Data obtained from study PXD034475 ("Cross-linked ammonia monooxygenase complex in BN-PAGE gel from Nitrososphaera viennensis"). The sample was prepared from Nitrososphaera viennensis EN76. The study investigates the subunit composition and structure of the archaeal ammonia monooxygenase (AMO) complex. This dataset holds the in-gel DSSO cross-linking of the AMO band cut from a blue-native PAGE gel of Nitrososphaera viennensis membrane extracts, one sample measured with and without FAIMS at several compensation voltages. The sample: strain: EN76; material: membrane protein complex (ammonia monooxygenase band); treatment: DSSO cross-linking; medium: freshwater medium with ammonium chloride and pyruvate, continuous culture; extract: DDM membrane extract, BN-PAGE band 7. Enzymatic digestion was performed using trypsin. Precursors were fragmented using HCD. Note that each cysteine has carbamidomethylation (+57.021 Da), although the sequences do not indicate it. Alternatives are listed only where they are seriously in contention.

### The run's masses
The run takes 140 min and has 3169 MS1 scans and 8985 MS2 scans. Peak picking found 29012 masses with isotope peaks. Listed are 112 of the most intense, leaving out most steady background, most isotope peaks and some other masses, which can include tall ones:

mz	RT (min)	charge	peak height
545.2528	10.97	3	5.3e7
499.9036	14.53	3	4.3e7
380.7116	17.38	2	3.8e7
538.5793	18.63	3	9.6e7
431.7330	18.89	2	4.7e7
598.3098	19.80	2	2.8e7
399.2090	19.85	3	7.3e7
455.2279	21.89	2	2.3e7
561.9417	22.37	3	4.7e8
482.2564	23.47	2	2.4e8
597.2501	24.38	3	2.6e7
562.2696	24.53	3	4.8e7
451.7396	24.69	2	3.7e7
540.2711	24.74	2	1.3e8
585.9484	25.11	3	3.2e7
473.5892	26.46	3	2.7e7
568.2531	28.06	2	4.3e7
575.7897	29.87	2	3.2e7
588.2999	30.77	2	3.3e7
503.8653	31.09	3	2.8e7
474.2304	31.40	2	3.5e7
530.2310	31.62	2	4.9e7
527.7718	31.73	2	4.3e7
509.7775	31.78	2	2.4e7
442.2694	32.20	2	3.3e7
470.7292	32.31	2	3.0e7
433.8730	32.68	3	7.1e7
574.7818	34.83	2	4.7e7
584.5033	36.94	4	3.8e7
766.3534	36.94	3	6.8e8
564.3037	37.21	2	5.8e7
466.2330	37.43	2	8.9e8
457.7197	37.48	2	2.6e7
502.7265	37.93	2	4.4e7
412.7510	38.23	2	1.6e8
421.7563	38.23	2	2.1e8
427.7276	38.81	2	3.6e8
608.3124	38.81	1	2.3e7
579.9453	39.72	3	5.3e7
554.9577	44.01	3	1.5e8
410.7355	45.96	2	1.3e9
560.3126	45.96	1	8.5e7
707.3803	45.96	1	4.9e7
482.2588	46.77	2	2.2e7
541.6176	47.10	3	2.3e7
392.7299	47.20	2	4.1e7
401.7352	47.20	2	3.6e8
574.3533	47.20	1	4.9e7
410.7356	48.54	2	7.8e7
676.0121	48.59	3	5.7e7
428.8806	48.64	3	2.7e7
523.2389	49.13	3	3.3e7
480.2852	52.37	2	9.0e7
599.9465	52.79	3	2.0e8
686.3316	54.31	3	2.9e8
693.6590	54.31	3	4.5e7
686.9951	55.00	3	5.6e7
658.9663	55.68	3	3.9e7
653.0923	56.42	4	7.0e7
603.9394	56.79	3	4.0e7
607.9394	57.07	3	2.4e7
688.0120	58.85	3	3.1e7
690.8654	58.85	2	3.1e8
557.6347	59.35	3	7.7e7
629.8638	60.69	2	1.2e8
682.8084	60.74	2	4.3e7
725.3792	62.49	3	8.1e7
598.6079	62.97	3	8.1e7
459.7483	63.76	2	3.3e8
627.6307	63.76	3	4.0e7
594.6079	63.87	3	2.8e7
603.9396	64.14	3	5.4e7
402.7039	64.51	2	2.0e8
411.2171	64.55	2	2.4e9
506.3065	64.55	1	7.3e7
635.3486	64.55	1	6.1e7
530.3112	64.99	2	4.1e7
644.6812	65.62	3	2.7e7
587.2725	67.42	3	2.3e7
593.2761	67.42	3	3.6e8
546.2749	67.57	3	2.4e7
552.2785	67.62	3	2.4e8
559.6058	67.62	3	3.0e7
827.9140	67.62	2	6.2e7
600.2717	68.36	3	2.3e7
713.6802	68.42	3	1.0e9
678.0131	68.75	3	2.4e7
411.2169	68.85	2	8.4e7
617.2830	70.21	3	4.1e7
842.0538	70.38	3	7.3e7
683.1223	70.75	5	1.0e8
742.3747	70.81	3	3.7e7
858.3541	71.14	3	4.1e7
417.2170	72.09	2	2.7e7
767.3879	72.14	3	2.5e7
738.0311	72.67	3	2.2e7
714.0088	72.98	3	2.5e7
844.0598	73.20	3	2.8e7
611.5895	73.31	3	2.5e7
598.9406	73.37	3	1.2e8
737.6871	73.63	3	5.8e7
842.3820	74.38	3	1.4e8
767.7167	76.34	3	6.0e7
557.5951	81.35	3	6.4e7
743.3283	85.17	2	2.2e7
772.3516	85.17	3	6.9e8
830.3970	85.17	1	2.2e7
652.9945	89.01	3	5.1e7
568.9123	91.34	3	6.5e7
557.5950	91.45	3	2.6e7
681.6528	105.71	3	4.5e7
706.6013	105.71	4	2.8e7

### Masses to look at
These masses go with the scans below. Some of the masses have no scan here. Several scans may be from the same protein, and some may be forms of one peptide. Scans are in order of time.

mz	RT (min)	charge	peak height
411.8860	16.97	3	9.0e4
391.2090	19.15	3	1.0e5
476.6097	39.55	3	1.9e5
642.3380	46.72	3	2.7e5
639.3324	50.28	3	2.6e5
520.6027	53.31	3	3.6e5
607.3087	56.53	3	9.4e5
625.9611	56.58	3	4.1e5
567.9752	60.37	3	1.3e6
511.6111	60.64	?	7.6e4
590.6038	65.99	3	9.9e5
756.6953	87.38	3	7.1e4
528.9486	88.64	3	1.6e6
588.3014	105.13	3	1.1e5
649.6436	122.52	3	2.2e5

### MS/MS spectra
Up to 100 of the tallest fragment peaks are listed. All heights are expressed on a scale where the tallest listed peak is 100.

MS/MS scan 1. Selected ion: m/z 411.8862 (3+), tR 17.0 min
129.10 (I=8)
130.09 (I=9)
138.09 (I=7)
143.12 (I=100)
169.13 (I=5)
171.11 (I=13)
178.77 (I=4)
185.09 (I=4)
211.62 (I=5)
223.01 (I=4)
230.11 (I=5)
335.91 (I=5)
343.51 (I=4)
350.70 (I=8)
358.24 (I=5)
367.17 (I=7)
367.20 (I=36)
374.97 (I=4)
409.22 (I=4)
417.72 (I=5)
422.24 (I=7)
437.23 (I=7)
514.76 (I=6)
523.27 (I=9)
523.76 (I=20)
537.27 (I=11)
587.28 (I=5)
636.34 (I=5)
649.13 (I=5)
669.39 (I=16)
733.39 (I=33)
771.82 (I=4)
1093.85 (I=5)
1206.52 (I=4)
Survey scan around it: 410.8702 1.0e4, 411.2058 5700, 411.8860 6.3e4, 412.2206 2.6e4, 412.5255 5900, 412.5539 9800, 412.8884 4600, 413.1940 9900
Putative peptide: GIQTTPVDM(+15.99)KK (confidence 0.99)
Peak identities: 422.24 y3 | 211.62 y3 2+ | 537.27 y4 | 636.34 y5 | 733.39 y6 | 367.20 y6 2+ | 417.72 y7 2+ | 171.11 b2 | 129.10 y1-H2O | 130.09 y1-NH3 | 358.24 y3-CH4SO | 669.39 y6-CH4SO | 523.27 y9-H2O 2+ | 523.76 y9-NH3 2+ | 143.12 a2 | 230.11 QT internal | 587.28 PVDM(+15.99)K internal

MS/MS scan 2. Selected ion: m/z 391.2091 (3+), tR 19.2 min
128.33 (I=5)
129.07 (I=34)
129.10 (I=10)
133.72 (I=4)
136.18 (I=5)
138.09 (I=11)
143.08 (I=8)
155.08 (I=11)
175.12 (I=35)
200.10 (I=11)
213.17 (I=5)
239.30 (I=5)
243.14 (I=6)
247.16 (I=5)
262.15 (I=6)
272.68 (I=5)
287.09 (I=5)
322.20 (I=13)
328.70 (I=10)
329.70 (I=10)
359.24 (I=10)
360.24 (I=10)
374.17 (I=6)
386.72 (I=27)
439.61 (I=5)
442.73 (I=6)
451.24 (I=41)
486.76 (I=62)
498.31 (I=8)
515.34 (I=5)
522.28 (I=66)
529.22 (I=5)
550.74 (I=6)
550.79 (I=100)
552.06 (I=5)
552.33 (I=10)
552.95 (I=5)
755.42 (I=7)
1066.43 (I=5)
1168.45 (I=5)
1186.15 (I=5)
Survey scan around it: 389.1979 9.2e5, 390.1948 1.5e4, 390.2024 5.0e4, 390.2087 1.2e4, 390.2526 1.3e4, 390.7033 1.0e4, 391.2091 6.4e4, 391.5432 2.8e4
Putative peptide: AGAAEEQALRR (confidence 0.99)
Peak identities: 175.12 y1 | 515.34 y4 | 322.20 y5 2+ | 386.72 y6 2+ | 451.24 y7 2+ | 486.76 y8 2+ | 522.28 y9 2+ | 550.79 y10 2+ | 129.07 b2 | 200.10 b3 | 529.22 b6 | 498.31 y4-NH3 | 755.42 y6-NH3 | 442.73 y7-NH3 2+ | 143.08 AA internal

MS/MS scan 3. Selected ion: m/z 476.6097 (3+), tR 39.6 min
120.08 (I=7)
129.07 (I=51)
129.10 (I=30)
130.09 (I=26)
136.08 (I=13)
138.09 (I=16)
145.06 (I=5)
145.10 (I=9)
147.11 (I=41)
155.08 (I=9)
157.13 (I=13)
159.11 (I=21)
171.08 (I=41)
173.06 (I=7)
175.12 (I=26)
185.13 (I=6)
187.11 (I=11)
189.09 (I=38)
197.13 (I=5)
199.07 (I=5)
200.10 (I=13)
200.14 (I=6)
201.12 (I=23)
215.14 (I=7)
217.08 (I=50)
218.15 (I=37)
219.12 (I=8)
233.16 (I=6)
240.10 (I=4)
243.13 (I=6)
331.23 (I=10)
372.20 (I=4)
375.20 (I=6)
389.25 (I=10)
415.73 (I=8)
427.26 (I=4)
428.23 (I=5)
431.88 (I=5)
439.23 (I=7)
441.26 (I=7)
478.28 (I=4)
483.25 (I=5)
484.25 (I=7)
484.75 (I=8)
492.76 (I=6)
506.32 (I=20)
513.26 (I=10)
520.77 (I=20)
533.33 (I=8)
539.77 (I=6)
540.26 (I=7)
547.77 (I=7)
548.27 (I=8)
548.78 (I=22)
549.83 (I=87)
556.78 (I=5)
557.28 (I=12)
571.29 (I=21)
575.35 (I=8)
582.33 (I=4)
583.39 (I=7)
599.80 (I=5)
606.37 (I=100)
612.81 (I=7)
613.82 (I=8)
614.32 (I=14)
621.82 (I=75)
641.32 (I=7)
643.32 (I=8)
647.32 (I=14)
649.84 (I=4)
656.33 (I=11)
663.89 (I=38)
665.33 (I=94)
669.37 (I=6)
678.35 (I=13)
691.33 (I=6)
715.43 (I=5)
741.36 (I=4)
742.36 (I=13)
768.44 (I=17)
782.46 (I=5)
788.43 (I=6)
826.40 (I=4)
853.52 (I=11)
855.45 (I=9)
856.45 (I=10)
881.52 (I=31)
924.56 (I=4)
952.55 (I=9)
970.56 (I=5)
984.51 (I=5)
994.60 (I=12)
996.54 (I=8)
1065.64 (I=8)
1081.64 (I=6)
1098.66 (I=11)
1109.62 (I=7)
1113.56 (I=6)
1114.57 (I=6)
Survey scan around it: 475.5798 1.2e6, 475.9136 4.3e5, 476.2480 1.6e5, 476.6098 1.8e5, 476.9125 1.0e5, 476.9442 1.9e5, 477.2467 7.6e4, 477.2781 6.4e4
Putative peptide: TDISTNRPIVLAK (confidence 0.99)
Peak identities: 147.11 y1 | 218.15 y2 | 331.23 y3 | 506.32 y9 2+ | 1098.66 y10 | 549.83 y10 2+ | 606.37 y11 2+ | 663.89 y12 2+ | 217.08 b2 | 129.10 y1-H2O | 130.09 y1-NH3 | 200.14 y2-H2O | 201.12 y2-NH3 | 994.60 y9-NH3 | 1081.64 y10-NH3 | 199.07 b2-H2O | 189.09 a2 | 372.20 TNR internal

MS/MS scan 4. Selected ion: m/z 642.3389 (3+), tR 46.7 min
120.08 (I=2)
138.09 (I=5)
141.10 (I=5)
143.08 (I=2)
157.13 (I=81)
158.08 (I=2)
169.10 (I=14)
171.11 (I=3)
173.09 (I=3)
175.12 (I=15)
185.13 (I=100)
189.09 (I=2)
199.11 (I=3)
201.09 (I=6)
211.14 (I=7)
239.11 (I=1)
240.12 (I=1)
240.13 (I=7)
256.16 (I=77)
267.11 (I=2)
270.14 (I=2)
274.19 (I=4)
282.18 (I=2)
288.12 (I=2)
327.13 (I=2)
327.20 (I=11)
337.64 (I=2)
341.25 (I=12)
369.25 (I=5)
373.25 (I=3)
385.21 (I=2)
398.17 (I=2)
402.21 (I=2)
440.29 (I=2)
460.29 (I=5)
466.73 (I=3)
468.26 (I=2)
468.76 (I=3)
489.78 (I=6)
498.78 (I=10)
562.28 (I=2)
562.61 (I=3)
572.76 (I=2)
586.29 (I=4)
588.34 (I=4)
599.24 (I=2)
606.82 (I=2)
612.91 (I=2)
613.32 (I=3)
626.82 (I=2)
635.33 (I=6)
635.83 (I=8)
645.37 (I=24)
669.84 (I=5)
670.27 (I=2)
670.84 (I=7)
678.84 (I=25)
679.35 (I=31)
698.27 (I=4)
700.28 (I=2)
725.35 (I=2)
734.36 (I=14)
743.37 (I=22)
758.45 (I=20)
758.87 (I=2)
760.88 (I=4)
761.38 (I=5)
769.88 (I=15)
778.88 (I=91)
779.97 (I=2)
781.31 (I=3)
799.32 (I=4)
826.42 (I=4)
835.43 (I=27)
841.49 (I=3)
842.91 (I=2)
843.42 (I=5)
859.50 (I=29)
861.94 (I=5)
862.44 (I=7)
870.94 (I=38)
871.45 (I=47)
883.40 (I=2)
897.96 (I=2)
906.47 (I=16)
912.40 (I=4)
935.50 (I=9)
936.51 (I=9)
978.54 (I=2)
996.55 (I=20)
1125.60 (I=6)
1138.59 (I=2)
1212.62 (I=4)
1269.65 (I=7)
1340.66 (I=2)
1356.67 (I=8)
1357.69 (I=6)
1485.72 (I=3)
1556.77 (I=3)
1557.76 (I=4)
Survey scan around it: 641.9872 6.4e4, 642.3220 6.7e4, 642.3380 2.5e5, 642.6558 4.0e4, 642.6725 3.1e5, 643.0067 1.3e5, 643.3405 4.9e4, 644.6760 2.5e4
Putative peptide: LAAIAESGSEHTLGQSVVR (confidence 0.99)
Peak identities: 175.12 y1 | 274.19 y2 | 373.25 y3 | 460.29 y4 | 588.34 y5 | 645.37 y6 | 758.45 y7 | 859.50 y8 | 996.55 y9 | 498.78 y9 2+ | 1125.60 y10 | 1212.62 y11 | 606.82 y11 2+ | 1269.65 y12 | 635.33 y12 2+ | 678.84 y13 2+ | 1485.72 y14 | 743.37 y14 2+ | 1556.77 y15 | 778.88 y15 2+ | 835.43 y16 2+ | 870.94 y17 2+ | 906.47 y18 2+ | 185.13 b2 | 256.16 b3 | 369.25 b4 | 440.29 b5 | 826.42 b17 2+ | 841.49 y8-H2O | 978.54 y9-H2O | 489.78 y9-H2O 2+ | 626.82 y12-NH3 2+ | 669.84 y13-H2O 2+ | 734.36 y14-H2O 2+ | 769.88 y15-H2O 2+ | 861.94 y17-H2O 2+ | 157.13 a2 | 341.25 a4 | 143.08 AA internal | 171.11 LG internal | 173.09 AE-CO internal | 201.09 AE internal | 239.11 HT internal | 267.11 EH internal | 288.12 AES internal | 327.20 AAIA internal | 385.21 AIAE internal | 635.83 y12 2+ M+1 | 679.35 y13 2+ M+1 | 862.44 y17-H2O 2+ M+1 | 871.45 y17 2+ M+1 | 1557.76 y15 M+1

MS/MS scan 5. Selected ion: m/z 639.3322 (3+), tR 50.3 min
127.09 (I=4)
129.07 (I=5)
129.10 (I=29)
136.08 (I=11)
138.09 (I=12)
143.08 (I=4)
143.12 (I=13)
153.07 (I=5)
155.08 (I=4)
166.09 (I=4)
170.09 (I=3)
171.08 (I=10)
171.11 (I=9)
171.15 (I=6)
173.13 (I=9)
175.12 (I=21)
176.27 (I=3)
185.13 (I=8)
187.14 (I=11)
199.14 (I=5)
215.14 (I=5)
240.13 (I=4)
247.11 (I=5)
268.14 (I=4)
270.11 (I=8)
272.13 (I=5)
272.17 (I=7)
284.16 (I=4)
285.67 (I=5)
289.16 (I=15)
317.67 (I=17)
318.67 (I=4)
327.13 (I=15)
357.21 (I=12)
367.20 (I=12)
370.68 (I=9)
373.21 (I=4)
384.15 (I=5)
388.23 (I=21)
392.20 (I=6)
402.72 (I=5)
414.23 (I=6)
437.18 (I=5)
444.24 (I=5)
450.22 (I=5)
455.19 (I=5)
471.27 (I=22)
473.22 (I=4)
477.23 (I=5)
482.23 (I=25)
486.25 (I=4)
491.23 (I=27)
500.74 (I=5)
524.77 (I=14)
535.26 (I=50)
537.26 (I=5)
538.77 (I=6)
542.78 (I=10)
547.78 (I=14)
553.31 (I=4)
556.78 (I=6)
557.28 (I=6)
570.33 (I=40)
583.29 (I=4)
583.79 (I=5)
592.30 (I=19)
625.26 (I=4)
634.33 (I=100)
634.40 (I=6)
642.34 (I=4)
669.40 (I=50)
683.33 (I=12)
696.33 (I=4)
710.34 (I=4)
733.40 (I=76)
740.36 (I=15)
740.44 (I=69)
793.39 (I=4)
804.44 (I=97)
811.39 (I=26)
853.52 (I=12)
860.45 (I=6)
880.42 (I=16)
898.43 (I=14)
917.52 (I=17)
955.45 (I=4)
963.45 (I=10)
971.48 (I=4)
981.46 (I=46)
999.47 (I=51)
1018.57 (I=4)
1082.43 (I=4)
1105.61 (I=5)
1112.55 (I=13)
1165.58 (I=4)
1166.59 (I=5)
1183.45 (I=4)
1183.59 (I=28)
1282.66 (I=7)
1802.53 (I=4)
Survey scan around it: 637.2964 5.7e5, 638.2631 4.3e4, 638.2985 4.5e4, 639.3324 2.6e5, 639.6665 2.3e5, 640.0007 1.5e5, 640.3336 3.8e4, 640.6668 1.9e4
Putative peptide: KEVGPGDGASTLAVVM(+15.99)VNR (confidence 0.99)
Peak identities: 175.12 y1 | 289.16 y2 | 388.23 y3 | 535.26 y4 | 268.14 y4 2+ | 634.33 y5 | 317.67 y5 2+ | 733.40 y6 | 367.20 y6 2+ | 804.44 y7 | 402.72 y7 2+ | 917.52 y8 | 1018.57 y9 | 1105.61 y10 | 553.31 y10 2+ | 357.21 b3 | 414.23 b4 | 683.33 b7 | 740.36 b8 | 370.68 b8 2+ | 811.39 b9 | 898.43 b10 | 999.47 b11 | 1112.55 b12 | 556.78 b12 2+ | 1183.59 b13 | 592.30 b13 2+ | 1282.66 b14 | 272.13 y2-NH3 | 471.27 y4-CH4SO | 570.33 y5-CH4SO | 285.67 y5-CH4SO 2+ | 669.40 y6-CH4SO | 740.44 y7-CH4SO | 853.52 y8-CH4SO | 240.13 b2-H2O | 793.39 b9-H2O | 880.42 b10-H2O | 981.46 b11-H2O | 491.23 b11-H2O 2+ | 547.78 b12-H2O 2+ | 1165.58 b13-H2O | 583.29 b13-H2O 2+ | 971.48 a11 | 127.09 GP-CO internal | 129.07 GA internal | 143.12 AV-CO internal | 155.08 GP internal | 171.11 AV internal | 171.15 VV-CO internal | 185.13 LA internal | 187.14 TL-CO internal | 199.14 VV internal | 215.14 TL internal | 247.11 VM(+15.99) internal | 270.11 PGD internal | 327.13 GPGD internal | 373.21 ASTL internal | 557.28 b12 2+ M+1 | 583.79 b13-H2O 2+ M+1 | 1166.59 b13-H2O M+1

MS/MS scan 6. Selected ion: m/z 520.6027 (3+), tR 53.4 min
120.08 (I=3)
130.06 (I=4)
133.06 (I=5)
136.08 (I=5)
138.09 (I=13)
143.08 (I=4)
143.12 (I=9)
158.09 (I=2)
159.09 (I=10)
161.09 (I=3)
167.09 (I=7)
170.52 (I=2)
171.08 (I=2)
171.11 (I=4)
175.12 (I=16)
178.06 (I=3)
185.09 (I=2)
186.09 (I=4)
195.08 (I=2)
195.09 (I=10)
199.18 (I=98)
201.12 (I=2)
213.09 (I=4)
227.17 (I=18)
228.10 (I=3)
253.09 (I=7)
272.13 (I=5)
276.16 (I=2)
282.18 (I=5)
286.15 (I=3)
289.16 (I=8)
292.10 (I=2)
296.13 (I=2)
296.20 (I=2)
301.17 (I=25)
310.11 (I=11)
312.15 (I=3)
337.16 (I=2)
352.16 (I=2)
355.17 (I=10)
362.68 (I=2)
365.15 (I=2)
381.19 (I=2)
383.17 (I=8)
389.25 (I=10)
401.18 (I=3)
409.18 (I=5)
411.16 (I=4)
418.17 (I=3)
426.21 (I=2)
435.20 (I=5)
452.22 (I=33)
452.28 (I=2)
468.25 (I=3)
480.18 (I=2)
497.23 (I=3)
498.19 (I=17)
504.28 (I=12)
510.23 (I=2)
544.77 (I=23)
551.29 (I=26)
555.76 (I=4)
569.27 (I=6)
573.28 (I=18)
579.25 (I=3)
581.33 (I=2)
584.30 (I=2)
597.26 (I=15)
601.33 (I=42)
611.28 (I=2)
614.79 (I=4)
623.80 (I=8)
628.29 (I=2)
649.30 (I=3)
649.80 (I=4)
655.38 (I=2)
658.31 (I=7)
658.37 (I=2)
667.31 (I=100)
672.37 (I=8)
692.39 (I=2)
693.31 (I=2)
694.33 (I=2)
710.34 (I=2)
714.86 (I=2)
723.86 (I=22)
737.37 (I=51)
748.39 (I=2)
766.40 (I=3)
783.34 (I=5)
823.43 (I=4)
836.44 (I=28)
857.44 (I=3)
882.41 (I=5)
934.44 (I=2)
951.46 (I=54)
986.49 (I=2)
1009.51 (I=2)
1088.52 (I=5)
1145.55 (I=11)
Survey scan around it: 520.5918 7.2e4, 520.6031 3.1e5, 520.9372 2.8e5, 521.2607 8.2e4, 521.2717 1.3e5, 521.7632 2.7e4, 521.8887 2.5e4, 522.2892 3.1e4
Putative peptide: LISTGHDVWVYNR (confidence 0.99)
Peak identities: 175.12 y1 | 289.16 y2 | 452.22 y3 | 551.29 y4 | 737.37 y5 | 836.44 y6 | 951.46 y7 | 1088.52 y8 | 544.77 y8 2+ | 1145.55 y9 | 573.28 y9 2+ | 623.80 y10 2+ | 667.31 y11 2+ | 723.86 y12 2+ | 227.17 b2 | 362.68 b7 2+ | 823.43 b8 | 1009.51 b9 | 158.09 y1-NH3 | 272.13 y2-NH3 | 435.20 y3-NH3 | 934.44 y7-NH3 | 614.79 y10-H2O 2+ | 658.31 y11-H2O 2+ | 714.86 y12-H2O 2+ | 296.20 b3-H2O | 199.18 a2 | 167.09 GH-CO internal | 195.09 GH internal | 201.12 IS internal | 253.09 HD internal | 286.15 VW internal | 296.13 TGH internal | 310.11 GHD internal | 352.16 HDV internal | 383.17 STGH internal | 401.18 DVW internal | 409.18 GHDV internal | 411.16 TGHD internal | 136.08 imm Y | 159.09 imm W

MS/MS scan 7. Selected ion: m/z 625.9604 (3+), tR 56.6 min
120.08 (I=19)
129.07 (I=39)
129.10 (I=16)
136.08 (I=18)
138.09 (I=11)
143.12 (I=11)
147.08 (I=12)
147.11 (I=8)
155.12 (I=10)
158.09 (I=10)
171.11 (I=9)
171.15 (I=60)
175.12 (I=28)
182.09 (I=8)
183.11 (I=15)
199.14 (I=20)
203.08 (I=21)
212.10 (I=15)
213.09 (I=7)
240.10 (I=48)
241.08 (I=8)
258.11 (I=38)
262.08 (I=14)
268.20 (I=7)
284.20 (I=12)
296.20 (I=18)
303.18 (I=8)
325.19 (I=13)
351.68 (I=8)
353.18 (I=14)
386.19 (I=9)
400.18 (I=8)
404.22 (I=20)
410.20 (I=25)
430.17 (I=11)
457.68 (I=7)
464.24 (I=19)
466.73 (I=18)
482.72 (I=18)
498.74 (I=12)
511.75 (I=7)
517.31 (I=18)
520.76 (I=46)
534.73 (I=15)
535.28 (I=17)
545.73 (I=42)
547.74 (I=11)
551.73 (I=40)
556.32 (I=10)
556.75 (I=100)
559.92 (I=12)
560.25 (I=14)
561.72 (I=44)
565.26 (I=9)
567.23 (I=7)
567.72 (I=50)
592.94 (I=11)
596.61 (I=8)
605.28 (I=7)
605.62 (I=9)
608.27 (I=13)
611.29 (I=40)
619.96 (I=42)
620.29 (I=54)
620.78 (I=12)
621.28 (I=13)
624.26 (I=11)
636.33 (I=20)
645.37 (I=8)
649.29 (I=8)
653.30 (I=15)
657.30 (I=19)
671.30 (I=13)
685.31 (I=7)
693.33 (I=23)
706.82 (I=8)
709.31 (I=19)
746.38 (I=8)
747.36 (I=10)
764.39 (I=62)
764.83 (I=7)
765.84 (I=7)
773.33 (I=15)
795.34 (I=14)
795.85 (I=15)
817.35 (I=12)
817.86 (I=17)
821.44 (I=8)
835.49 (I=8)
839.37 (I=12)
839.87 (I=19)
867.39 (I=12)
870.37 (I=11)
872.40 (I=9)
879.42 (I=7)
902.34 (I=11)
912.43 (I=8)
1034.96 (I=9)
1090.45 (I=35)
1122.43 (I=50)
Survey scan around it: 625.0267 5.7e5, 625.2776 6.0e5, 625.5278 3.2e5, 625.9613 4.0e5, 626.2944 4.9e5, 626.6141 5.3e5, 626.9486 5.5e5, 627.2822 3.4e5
Putative peptide: VVFTVTNPTDQTATTSR and a calcium ion in place of two protons (+37.947 Da), position not fixed by the fragments (confidence 0.40)
Peak identities: 175.12 y1 | 464.24 y4 | 535.28 y5 | 636.33 y6 | 764.39 y7 | 765.84 y14 2+ | 839.37 y15 2+ | 559.92 y15 3+ | 592.94 y16 3+ | 199.14 b2 | 158.09 y1-NH3 | 746.38 y7-H2O | 747.36 y7-NH3 | 171.15 a2 | 619.96 precursor-H2O 3+ | 620.29 precursor-NH3 3+ | 120.08 imm F | 560.25 y15 3+ M+1 | 839.87 y15 2+ M+1

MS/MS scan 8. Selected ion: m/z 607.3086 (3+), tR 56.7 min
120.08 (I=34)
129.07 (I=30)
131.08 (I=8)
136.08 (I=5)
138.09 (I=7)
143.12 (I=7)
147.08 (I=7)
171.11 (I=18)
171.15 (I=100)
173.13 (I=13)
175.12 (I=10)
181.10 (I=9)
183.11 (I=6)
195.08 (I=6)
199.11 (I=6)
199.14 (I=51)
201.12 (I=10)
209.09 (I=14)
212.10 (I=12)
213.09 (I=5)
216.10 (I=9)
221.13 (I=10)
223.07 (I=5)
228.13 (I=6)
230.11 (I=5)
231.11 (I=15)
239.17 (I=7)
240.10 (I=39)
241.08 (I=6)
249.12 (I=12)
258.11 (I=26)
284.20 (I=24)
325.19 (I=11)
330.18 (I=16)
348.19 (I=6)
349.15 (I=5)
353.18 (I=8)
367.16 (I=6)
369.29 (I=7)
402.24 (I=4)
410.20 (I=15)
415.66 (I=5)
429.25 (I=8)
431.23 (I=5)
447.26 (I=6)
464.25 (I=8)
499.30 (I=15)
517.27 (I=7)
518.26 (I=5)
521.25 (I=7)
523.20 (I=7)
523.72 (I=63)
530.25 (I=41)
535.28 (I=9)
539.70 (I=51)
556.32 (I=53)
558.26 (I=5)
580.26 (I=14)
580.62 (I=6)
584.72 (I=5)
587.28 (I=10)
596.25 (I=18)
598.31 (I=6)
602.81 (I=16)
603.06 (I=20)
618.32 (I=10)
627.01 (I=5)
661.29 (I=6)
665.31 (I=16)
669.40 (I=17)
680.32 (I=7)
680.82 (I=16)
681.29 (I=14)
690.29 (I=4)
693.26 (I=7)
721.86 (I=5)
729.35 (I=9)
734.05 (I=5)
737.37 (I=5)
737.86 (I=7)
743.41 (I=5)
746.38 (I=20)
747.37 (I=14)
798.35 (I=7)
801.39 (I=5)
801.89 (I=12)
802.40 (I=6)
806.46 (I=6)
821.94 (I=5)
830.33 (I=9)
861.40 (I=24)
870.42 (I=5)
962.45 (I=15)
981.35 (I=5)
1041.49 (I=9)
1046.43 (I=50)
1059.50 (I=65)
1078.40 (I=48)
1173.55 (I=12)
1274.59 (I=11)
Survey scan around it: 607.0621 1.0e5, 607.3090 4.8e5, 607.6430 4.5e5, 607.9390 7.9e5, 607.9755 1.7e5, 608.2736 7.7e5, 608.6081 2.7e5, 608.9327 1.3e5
Putative peptide: VVFTVTNPTDQT(-18.01)ATTSR (confidence 0.75); or VVFTVTNPTD(-18.01)QTATTSR (confidence 0.05)
The doubt is over which residue is modified.
Peak identities (top candidate): 175.12 y1 | 464.25 y4 | 535.28 y5 | 618.32 y6 | 746.38 y7 | 861.40 y8 | 962.45 y9 | 1059.50 y10 | 530.25 y10 2+ | 1173.55 y11 | 587.28 y11 2+ | 1274.59 y12 | 737.86 y14 2+ | 199.14 b2 | 447.26 b4 | 517.27 y5-H2O | 518.26 y5-NH3 | 729.35 y7-NH3 | 1041.49 y10-H2O | 521.25 y10-H2O 2+ | 429.25 b4-H2O | 743.41 b7-H2O | 171.15 a2 | 330.18 VFT-H2O internal | 348.19 VFT internal | 120.08 imm F

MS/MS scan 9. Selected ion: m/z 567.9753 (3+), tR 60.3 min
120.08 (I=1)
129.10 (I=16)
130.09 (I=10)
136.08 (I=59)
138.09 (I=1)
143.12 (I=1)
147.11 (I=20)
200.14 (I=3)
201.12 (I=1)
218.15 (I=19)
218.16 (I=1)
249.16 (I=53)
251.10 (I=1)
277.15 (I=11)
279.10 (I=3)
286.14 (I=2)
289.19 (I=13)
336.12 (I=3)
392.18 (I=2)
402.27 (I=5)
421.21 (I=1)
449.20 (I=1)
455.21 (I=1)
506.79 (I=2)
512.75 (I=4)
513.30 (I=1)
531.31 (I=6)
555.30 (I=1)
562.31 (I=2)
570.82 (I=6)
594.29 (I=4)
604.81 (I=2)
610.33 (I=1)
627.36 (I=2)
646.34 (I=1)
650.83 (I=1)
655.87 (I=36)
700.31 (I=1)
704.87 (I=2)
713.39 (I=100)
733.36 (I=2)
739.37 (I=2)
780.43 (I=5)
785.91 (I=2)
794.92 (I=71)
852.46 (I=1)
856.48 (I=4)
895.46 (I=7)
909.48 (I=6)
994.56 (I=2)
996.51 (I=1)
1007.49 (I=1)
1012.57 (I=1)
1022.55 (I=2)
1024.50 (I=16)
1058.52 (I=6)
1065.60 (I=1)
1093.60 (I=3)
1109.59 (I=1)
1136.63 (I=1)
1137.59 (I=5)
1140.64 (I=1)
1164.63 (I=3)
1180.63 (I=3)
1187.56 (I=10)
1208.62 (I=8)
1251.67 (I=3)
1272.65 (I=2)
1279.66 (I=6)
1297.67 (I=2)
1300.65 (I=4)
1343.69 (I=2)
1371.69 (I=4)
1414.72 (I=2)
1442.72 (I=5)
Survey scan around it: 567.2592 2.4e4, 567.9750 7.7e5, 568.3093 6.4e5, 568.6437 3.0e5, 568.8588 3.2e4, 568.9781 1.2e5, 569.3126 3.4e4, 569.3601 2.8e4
Putative peptide: IYDGIQRPLDEIAAK (confidence 0.99)
Peak identities: 147.11 y1 | 218.15 y2 | 289.19 y3 | 402.27 y4 | 531.31 y5 | 646.34 y6 | 856.48 y8 | 1012.57 y9 | 506.79 y9 2+ | 1140.64 y10 | 570.82 y10 2+ | 627.36 y11 2+ | 655.87 y12 2+ | 713.39 y13 2+ | 794.92 y14 2+ | 277.15 b2 | 392.18 b3 | 449.20 b4 | 1300.65 b11 | 650.83 b11 2+ | 129.10 y1-H2O | 130.09 y1-NH3 | 200.14 y2-H2O | 201.12 y2-NH3 | 513.30 y5-H2O | 994.56 y9-H2O | 704.87 y13-NH3 2+ | 785.91 y14-H2O 2+ | 249.16 a2 | 421.21 a4 | 1272.65 a11 | 251.10 YD-CO internal | 279.10 YD internal | 286.14 DGI internal | 336.12 YDG internal | 455.21 PLDE internal | 136.08 imm Y

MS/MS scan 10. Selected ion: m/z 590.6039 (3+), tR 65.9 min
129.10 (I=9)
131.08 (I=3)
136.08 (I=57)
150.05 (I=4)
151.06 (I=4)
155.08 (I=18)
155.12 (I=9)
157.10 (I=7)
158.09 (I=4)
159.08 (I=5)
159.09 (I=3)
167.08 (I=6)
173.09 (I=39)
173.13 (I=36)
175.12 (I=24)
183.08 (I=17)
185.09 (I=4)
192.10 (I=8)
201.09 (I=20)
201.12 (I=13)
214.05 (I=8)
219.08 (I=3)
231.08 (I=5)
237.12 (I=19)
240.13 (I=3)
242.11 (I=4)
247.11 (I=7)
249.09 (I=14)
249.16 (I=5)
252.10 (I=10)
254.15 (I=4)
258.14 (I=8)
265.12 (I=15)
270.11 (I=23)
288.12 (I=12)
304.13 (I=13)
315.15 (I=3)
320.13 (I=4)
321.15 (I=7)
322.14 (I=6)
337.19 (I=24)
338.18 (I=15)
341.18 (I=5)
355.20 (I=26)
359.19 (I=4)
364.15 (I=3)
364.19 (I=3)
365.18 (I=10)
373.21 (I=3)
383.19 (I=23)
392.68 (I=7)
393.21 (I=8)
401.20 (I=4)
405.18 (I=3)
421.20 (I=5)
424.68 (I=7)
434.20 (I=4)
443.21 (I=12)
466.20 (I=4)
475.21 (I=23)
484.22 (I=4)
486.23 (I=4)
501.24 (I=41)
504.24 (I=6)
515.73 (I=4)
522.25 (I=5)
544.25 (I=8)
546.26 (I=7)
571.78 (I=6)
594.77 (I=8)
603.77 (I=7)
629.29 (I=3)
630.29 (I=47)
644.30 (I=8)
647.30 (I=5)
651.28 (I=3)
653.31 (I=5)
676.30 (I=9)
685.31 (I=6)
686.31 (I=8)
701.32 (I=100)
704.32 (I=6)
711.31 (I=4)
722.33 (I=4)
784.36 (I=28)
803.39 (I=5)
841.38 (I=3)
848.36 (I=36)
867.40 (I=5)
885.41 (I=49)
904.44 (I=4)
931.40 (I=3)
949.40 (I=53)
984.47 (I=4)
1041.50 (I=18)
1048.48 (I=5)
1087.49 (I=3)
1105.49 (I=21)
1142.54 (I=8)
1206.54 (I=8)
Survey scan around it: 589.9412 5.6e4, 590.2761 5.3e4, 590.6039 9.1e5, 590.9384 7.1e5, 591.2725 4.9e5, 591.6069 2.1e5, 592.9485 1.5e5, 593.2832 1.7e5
Putative peptide: EASIYTGVTM(+15.99)AEYYR (confidence 0.99)
Peak identities: 175.12 y1 | 338.18 y2 | 501.24 y3 | 630.29 y4 | 701.32 y5 | 848.36 y6 | 424.68 y6 2+ | 949.40 y7 | 475.21 y7 2+ | 1048.48 y8 | 1105.49 y9 | 1206.54 y10 | 603.77 y10 2+ | 685.31 y11 2+ | 201.09 b2 | 288.12 b3 | 401.20 b4 | 722.33 b7 | 158.09 y1-NH3 | 321.15 y2-NH3 | 484.22 y3-NH3 | 784.36 y6-CH4SO | 392.68 y6-CH4SO 2+ | 931.40 y7-H2O | 443.21 y7-CH4SO 2+ | 466.20 y7-H2O 2+ | 984.47 y8-CH4SO | 515.73 y8-H2O 2+ | 1041.50 y9-CH4SO | 1087.49 y9-H2O | 544.25 y9-H2O 2+ | 1142.54 y10-CH4SO | 571.78 y10-CH4SO 2+ | 594.77 y10-H2O 2+ | 653.31 y11-CH4SO 2+ | 676.30 y11-H2O 2+ | 183.08 b2-H2O | 270.11 b3-H2O | 383.19 b4-H2O | 546.26 b5-H2O | 647.30 b6-H2O | 704.32 b7-H2O | 803.39 b8-H2O | 904.44 b9-H2O | 173.09 a2 | 373.21 a4 | 885.41 precursor 2+ | 129.10 GV-CO internal | 131.08 AS-CO internal | 157.10 GV internal | 159.08 AS internal | 173.13 SI-CO internal | 201.12 SI internal | 219.08 M(+15.99)A internal | 231.08 TM(+15.99)-H2O internal | 237.12 YT-CO internal | 240.13 TGV-H2O internal | 247.11 YT-H2O internal | 249.09 TM(+15.99) internal | 258.14 TGV internal | 265.12 YT internal | 304.13 YTG-H2O internal | 320.13 TM(+15.99)A internal | 322.14 YTG internal | 359.19 TGVT internal | 364.15 AEY internal | 364.19 SIY internal | 405.18 GVTM(+15.99) internal | 136.08 imm Y

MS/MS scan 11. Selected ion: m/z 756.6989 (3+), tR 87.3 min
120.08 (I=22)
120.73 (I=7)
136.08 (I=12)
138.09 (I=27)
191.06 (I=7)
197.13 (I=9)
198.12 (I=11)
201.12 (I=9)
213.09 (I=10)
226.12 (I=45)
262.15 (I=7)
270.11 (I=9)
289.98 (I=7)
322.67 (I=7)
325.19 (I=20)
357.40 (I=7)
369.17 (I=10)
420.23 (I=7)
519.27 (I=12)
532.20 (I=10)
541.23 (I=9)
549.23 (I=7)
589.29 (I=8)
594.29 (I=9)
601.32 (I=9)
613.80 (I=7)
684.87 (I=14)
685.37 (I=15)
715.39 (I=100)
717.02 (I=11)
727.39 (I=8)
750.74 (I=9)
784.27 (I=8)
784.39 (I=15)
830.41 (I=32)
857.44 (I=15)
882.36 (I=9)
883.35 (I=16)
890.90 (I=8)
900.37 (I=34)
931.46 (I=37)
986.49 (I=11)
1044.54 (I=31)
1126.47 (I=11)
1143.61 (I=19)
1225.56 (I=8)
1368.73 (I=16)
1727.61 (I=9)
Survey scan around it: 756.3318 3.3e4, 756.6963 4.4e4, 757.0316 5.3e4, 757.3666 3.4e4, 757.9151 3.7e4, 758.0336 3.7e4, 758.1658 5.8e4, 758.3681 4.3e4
Putative peptide: ANSSGDPDGVPQVLTDPVAWSR (confidence 0.90)
Peak identities: 262.15 y2 | 519.27 y4 | 715.39 y6 | 830.41 y7 | 931.46 y8 | 1044.54 y9 | 1143.61 y10 | 1368.73 y12 | 684.87 y12 2+ | 532.20 b6 | 900.37 b10 | 784.27 b9-NH3 | 882.36 b10-H2O | 883.35 b10-NH3 | 197.13 VP internal | 198.12 PQ-CO internal | 213.09 DP internal | 226.12 PQ internal | 270.11 GDP internal | 325.19 VPQ internal | 369.17 PDGV internal | 594.29 PDGVPQ internal | 685.37 y12 2+ M+1

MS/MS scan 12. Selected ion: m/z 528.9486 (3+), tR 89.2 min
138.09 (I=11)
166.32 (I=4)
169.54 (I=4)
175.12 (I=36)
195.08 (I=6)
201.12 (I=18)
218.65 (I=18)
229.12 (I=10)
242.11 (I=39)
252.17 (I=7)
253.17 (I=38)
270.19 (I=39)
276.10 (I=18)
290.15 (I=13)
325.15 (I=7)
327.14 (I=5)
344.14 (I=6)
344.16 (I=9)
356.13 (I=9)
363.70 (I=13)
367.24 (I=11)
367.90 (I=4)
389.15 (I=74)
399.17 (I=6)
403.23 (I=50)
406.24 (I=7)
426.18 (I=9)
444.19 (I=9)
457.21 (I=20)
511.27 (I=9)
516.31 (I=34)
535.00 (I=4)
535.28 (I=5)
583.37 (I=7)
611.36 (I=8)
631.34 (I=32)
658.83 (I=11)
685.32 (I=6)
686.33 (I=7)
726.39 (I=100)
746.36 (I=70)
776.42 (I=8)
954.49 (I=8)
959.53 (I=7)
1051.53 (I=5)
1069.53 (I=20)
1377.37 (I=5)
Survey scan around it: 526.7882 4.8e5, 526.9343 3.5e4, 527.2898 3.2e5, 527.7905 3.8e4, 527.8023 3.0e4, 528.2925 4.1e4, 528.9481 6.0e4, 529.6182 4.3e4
Putative peptide: LRPPFDIDDILDR (confidence 0.99)
Peak identities: 175.12 y1 | 290.15 y2 | 403.23 y3 | 516.31 y4 | 631.34 y5 | 746.36 y6 | 270.19 b2 | 367.24 b3 | 611.36 b5 | 726.39 b6 | 363.70 b6 2+ | 954.49 b8 | 1069.53 b9 | 253.17 b2-NH3 | 1051.53 b9-H2O | 583.37 a5 | 201.12 DI-CO internal | 229.12 DI internal | 344.14 DID internal | 457.21 PPFD internal | 685.32 PPFDID internal

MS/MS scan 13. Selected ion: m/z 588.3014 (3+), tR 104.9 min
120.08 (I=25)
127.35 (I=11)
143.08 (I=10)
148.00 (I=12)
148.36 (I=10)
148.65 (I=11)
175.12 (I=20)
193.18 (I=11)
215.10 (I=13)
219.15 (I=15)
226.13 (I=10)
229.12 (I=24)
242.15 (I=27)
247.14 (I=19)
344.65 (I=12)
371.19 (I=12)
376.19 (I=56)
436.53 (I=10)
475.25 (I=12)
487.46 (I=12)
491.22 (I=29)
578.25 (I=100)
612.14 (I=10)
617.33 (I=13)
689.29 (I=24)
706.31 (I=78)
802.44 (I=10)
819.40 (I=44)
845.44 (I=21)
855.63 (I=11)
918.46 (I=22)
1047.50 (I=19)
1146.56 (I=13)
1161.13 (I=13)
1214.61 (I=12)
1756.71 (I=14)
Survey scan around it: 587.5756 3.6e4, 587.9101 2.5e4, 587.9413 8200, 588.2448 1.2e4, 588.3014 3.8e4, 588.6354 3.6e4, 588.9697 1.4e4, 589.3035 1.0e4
Putative peptide: AAIDVFVEVLQSDGGSR (confidence 0.99)
Peak identities: 175.12 y1 | 376.19 y4 | 491.22 y5 | 578.25 y6 | 706.31 y7 | 819.40 y8 | 918.46 y9 | 1047.50 y10 | 1146.56 y11 | 143.08 b2 | 371.19 b4 | 617.33 b6 | 845.44 b8 | 689.29 y7-NH3 | 344.65 y7-H2O 2+ | 215.10 DV internal | 219.15 VF-CO internal | 229.12 ID internal | 242.15 LQ internal | 247.14 VF internal | 475.25 IDVF internal | 120.08 imm F

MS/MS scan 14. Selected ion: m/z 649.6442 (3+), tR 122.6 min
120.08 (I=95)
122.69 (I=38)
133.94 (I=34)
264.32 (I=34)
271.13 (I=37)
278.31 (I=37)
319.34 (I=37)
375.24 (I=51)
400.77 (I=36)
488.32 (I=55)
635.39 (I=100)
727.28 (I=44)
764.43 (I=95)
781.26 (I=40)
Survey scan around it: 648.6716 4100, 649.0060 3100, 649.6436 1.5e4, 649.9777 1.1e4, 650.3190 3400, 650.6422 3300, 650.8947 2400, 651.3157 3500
Putative peptide: M(+15.99)LDM(+15.99)GFIDDIEFILSR (confidence 0.90)
Peak identities: 375.24 y3 | 488.32 y4 | 635.39 y5 | 764.43 y6 | 727.28 b6 | 120.08 imm F

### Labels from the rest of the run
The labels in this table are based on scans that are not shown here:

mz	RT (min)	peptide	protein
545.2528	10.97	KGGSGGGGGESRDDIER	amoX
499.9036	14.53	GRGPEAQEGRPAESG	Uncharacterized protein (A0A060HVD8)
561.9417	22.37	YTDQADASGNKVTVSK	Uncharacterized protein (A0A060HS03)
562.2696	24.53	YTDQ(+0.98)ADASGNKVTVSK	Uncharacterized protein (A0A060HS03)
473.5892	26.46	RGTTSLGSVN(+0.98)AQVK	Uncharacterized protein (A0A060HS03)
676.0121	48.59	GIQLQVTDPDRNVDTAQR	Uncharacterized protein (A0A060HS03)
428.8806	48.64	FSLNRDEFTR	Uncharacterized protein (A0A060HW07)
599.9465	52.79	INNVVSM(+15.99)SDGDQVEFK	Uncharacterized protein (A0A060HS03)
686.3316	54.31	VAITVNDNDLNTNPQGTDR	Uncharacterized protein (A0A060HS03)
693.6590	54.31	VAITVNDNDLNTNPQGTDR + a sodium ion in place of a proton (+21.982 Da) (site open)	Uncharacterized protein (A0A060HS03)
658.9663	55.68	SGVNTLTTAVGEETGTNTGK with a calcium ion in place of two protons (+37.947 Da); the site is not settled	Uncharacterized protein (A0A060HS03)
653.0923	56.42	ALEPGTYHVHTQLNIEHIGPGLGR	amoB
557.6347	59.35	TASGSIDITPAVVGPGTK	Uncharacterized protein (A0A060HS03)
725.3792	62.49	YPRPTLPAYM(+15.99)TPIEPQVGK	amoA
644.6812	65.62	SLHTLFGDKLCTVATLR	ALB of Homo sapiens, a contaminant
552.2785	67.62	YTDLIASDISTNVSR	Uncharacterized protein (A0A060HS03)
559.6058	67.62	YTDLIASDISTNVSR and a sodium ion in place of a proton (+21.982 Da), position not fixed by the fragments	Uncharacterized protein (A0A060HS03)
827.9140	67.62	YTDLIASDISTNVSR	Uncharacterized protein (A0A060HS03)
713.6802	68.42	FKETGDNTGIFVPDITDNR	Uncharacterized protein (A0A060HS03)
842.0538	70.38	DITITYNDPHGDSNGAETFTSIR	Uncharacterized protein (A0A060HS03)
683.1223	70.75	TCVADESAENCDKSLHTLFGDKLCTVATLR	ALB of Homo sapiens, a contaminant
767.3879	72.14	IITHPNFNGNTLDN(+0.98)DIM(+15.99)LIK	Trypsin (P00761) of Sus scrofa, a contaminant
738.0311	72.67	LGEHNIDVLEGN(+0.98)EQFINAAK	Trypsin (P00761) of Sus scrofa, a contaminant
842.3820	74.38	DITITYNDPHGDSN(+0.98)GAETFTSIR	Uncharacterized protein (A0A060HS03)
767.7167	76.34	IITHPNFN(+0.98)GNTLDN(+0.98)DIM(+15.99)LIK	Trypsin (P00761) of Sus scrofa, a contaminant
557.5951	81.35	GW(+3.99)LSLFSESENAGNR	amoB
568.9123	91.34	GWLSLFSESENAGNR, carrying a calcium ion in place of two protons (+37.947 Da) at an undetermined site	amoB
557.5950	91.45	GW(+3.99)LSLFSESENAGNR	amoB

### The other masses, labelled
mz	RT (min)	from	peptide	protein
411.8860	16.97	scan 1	GIQTTPVDM(+15.99)KK	atpA
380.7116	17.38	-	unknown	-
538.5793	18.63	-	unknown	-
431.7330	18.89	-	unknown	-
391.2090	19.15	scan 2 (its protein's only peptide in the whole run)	AGAAEEQALRR	DZANK-type domain-containing protein (A0A060HU65) (rests on one peptide)
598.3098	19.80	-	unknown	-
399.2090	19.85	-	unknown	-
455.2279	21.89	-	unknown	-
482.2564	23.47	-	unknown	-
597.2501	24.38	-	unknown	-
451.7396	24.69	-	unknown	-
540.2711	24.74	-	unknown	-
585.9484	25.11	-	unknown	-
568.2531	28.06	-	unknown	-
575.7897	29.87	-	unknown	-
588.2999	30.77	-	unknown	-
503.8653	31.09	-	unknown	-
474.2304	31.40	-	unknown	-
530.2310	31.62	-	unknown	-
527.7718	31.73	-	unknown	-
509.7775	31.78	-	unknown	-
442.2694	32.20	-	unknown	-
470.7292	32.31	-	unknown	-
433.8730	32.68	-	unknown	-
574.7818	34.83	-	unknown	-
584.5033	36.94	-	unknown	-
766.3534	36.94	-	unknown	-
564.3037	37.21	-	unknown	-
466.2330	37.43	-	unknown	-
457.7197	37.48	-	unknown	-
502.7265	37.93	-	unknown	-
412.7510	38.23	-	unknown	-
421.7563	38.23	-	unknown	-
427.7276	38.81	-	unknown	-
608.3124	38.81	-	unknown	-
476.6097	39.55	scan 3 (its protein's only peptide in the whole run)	TDISTNRPIVLAK	top6B (rests on one peptide)
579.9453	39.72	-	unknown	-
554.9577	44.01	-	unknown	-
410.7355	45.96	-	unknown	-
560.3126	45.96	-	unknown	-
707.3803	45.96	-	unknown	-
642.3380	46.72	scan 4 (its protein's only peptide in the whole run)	LAAIAESGSEHTLGQSVVR	copA2 (rests on one peptide)
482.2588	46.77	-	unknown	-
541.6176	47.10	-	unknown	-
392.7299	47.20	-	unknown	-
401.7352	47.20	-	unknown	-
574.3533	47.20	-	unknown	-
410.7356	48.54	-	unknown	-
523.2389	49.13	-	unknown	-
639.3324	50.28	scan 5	KEVGPGDGASTLAVVM(+15.99)VNR	Uncharacterized protein (A0A060HVB6)
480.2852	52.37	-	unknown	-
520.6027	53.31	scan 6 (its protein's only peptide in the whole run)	LISTGHDVWVYNR	garR (rests on one peptide)
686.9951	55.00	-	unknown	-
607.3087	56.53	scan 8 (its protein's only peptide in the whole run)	VVFTVTNPTDQT(-18.01)ATTSR (uncertain)	Late embryogenesis abundant protein LEA-2 subgroup domain-containing protein (A0A060HQV1), if the peptide is right (rests on one peptide)
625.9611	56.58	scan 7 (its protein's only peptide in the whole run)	VVFTVTNPTDQTATTSR plus a calcium ion in place of two protons (+37.947 Da), site not determined (only a guess)	Late embryogenesis abundant protein LEA-2 subgroup domain-containing protein (A0A060HQV1), if the peptide is right (rests on one peptide)
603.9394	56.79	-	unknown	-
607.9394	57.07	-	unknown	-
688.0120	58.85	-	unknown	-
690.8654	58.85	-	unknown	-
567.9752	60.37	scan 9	IYDGIQRPLDEIAAK	atpA
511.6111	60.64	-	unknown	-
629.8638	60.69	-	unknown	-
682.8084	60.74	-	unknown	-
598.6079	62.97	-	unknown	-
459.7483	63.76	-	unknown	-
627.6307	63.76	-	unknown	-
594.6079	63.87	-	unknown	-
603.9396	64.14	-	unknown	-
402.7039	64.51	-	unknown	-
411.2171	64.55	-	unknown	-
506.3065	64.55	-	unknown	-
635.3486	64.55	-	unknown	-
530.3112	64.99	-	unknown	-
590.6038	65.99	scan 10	EASIYTGVTM(+15.99)AEYYR	atpA
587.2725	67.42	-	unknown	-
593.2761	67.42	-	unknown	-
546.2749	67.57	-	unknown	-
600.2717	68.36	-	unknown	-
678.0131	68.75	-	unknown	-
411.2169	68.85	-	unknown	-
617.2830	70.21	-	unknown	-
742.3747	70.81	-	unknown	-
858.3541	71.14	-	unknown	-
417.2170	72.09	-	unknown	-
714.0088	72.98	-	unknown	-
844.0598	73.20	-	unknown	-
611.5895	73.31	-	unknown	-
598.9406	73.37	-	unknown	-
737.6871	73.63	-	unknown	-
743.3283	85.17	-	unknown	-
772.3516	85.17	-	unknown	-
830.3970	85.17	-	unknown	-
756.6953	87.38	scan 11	ANSSGDPDGVPQVLTDPVAWSR	Uncharacterized protein (A0A060HNA2)
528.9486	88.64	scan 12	LRPPFDIDDILDR	Uncharacterized protein (A0A060HNA2)
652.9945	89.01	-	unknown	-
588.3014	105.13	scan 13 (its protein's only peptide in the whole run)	AAIDVFVEVLQSDGGSR	ecx1 (rests on one peptide)
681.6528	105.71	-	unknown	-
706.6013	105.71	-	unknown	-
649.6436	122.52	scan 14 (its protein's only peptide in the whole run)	M(+15.99)LDM(+15.99)GFIDDIEFILSR	Superfamily II helicase (A0A060HFZ3) (rests on one peptide)

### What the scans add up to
- Scans 1, 9 and 10: 3 peptides of A-type ATP synthase subunit A (atpA, A0A060HN08). These scans cover residues 84-98, 106-116 and 307-321 of its 600 residues.
- Scans 11 and 12: 2 peptides of Uncharacterized protein (NVIE_026590, A0A060HNA2). These scans cover residues 226-238 and 488-509 of its 783 residues.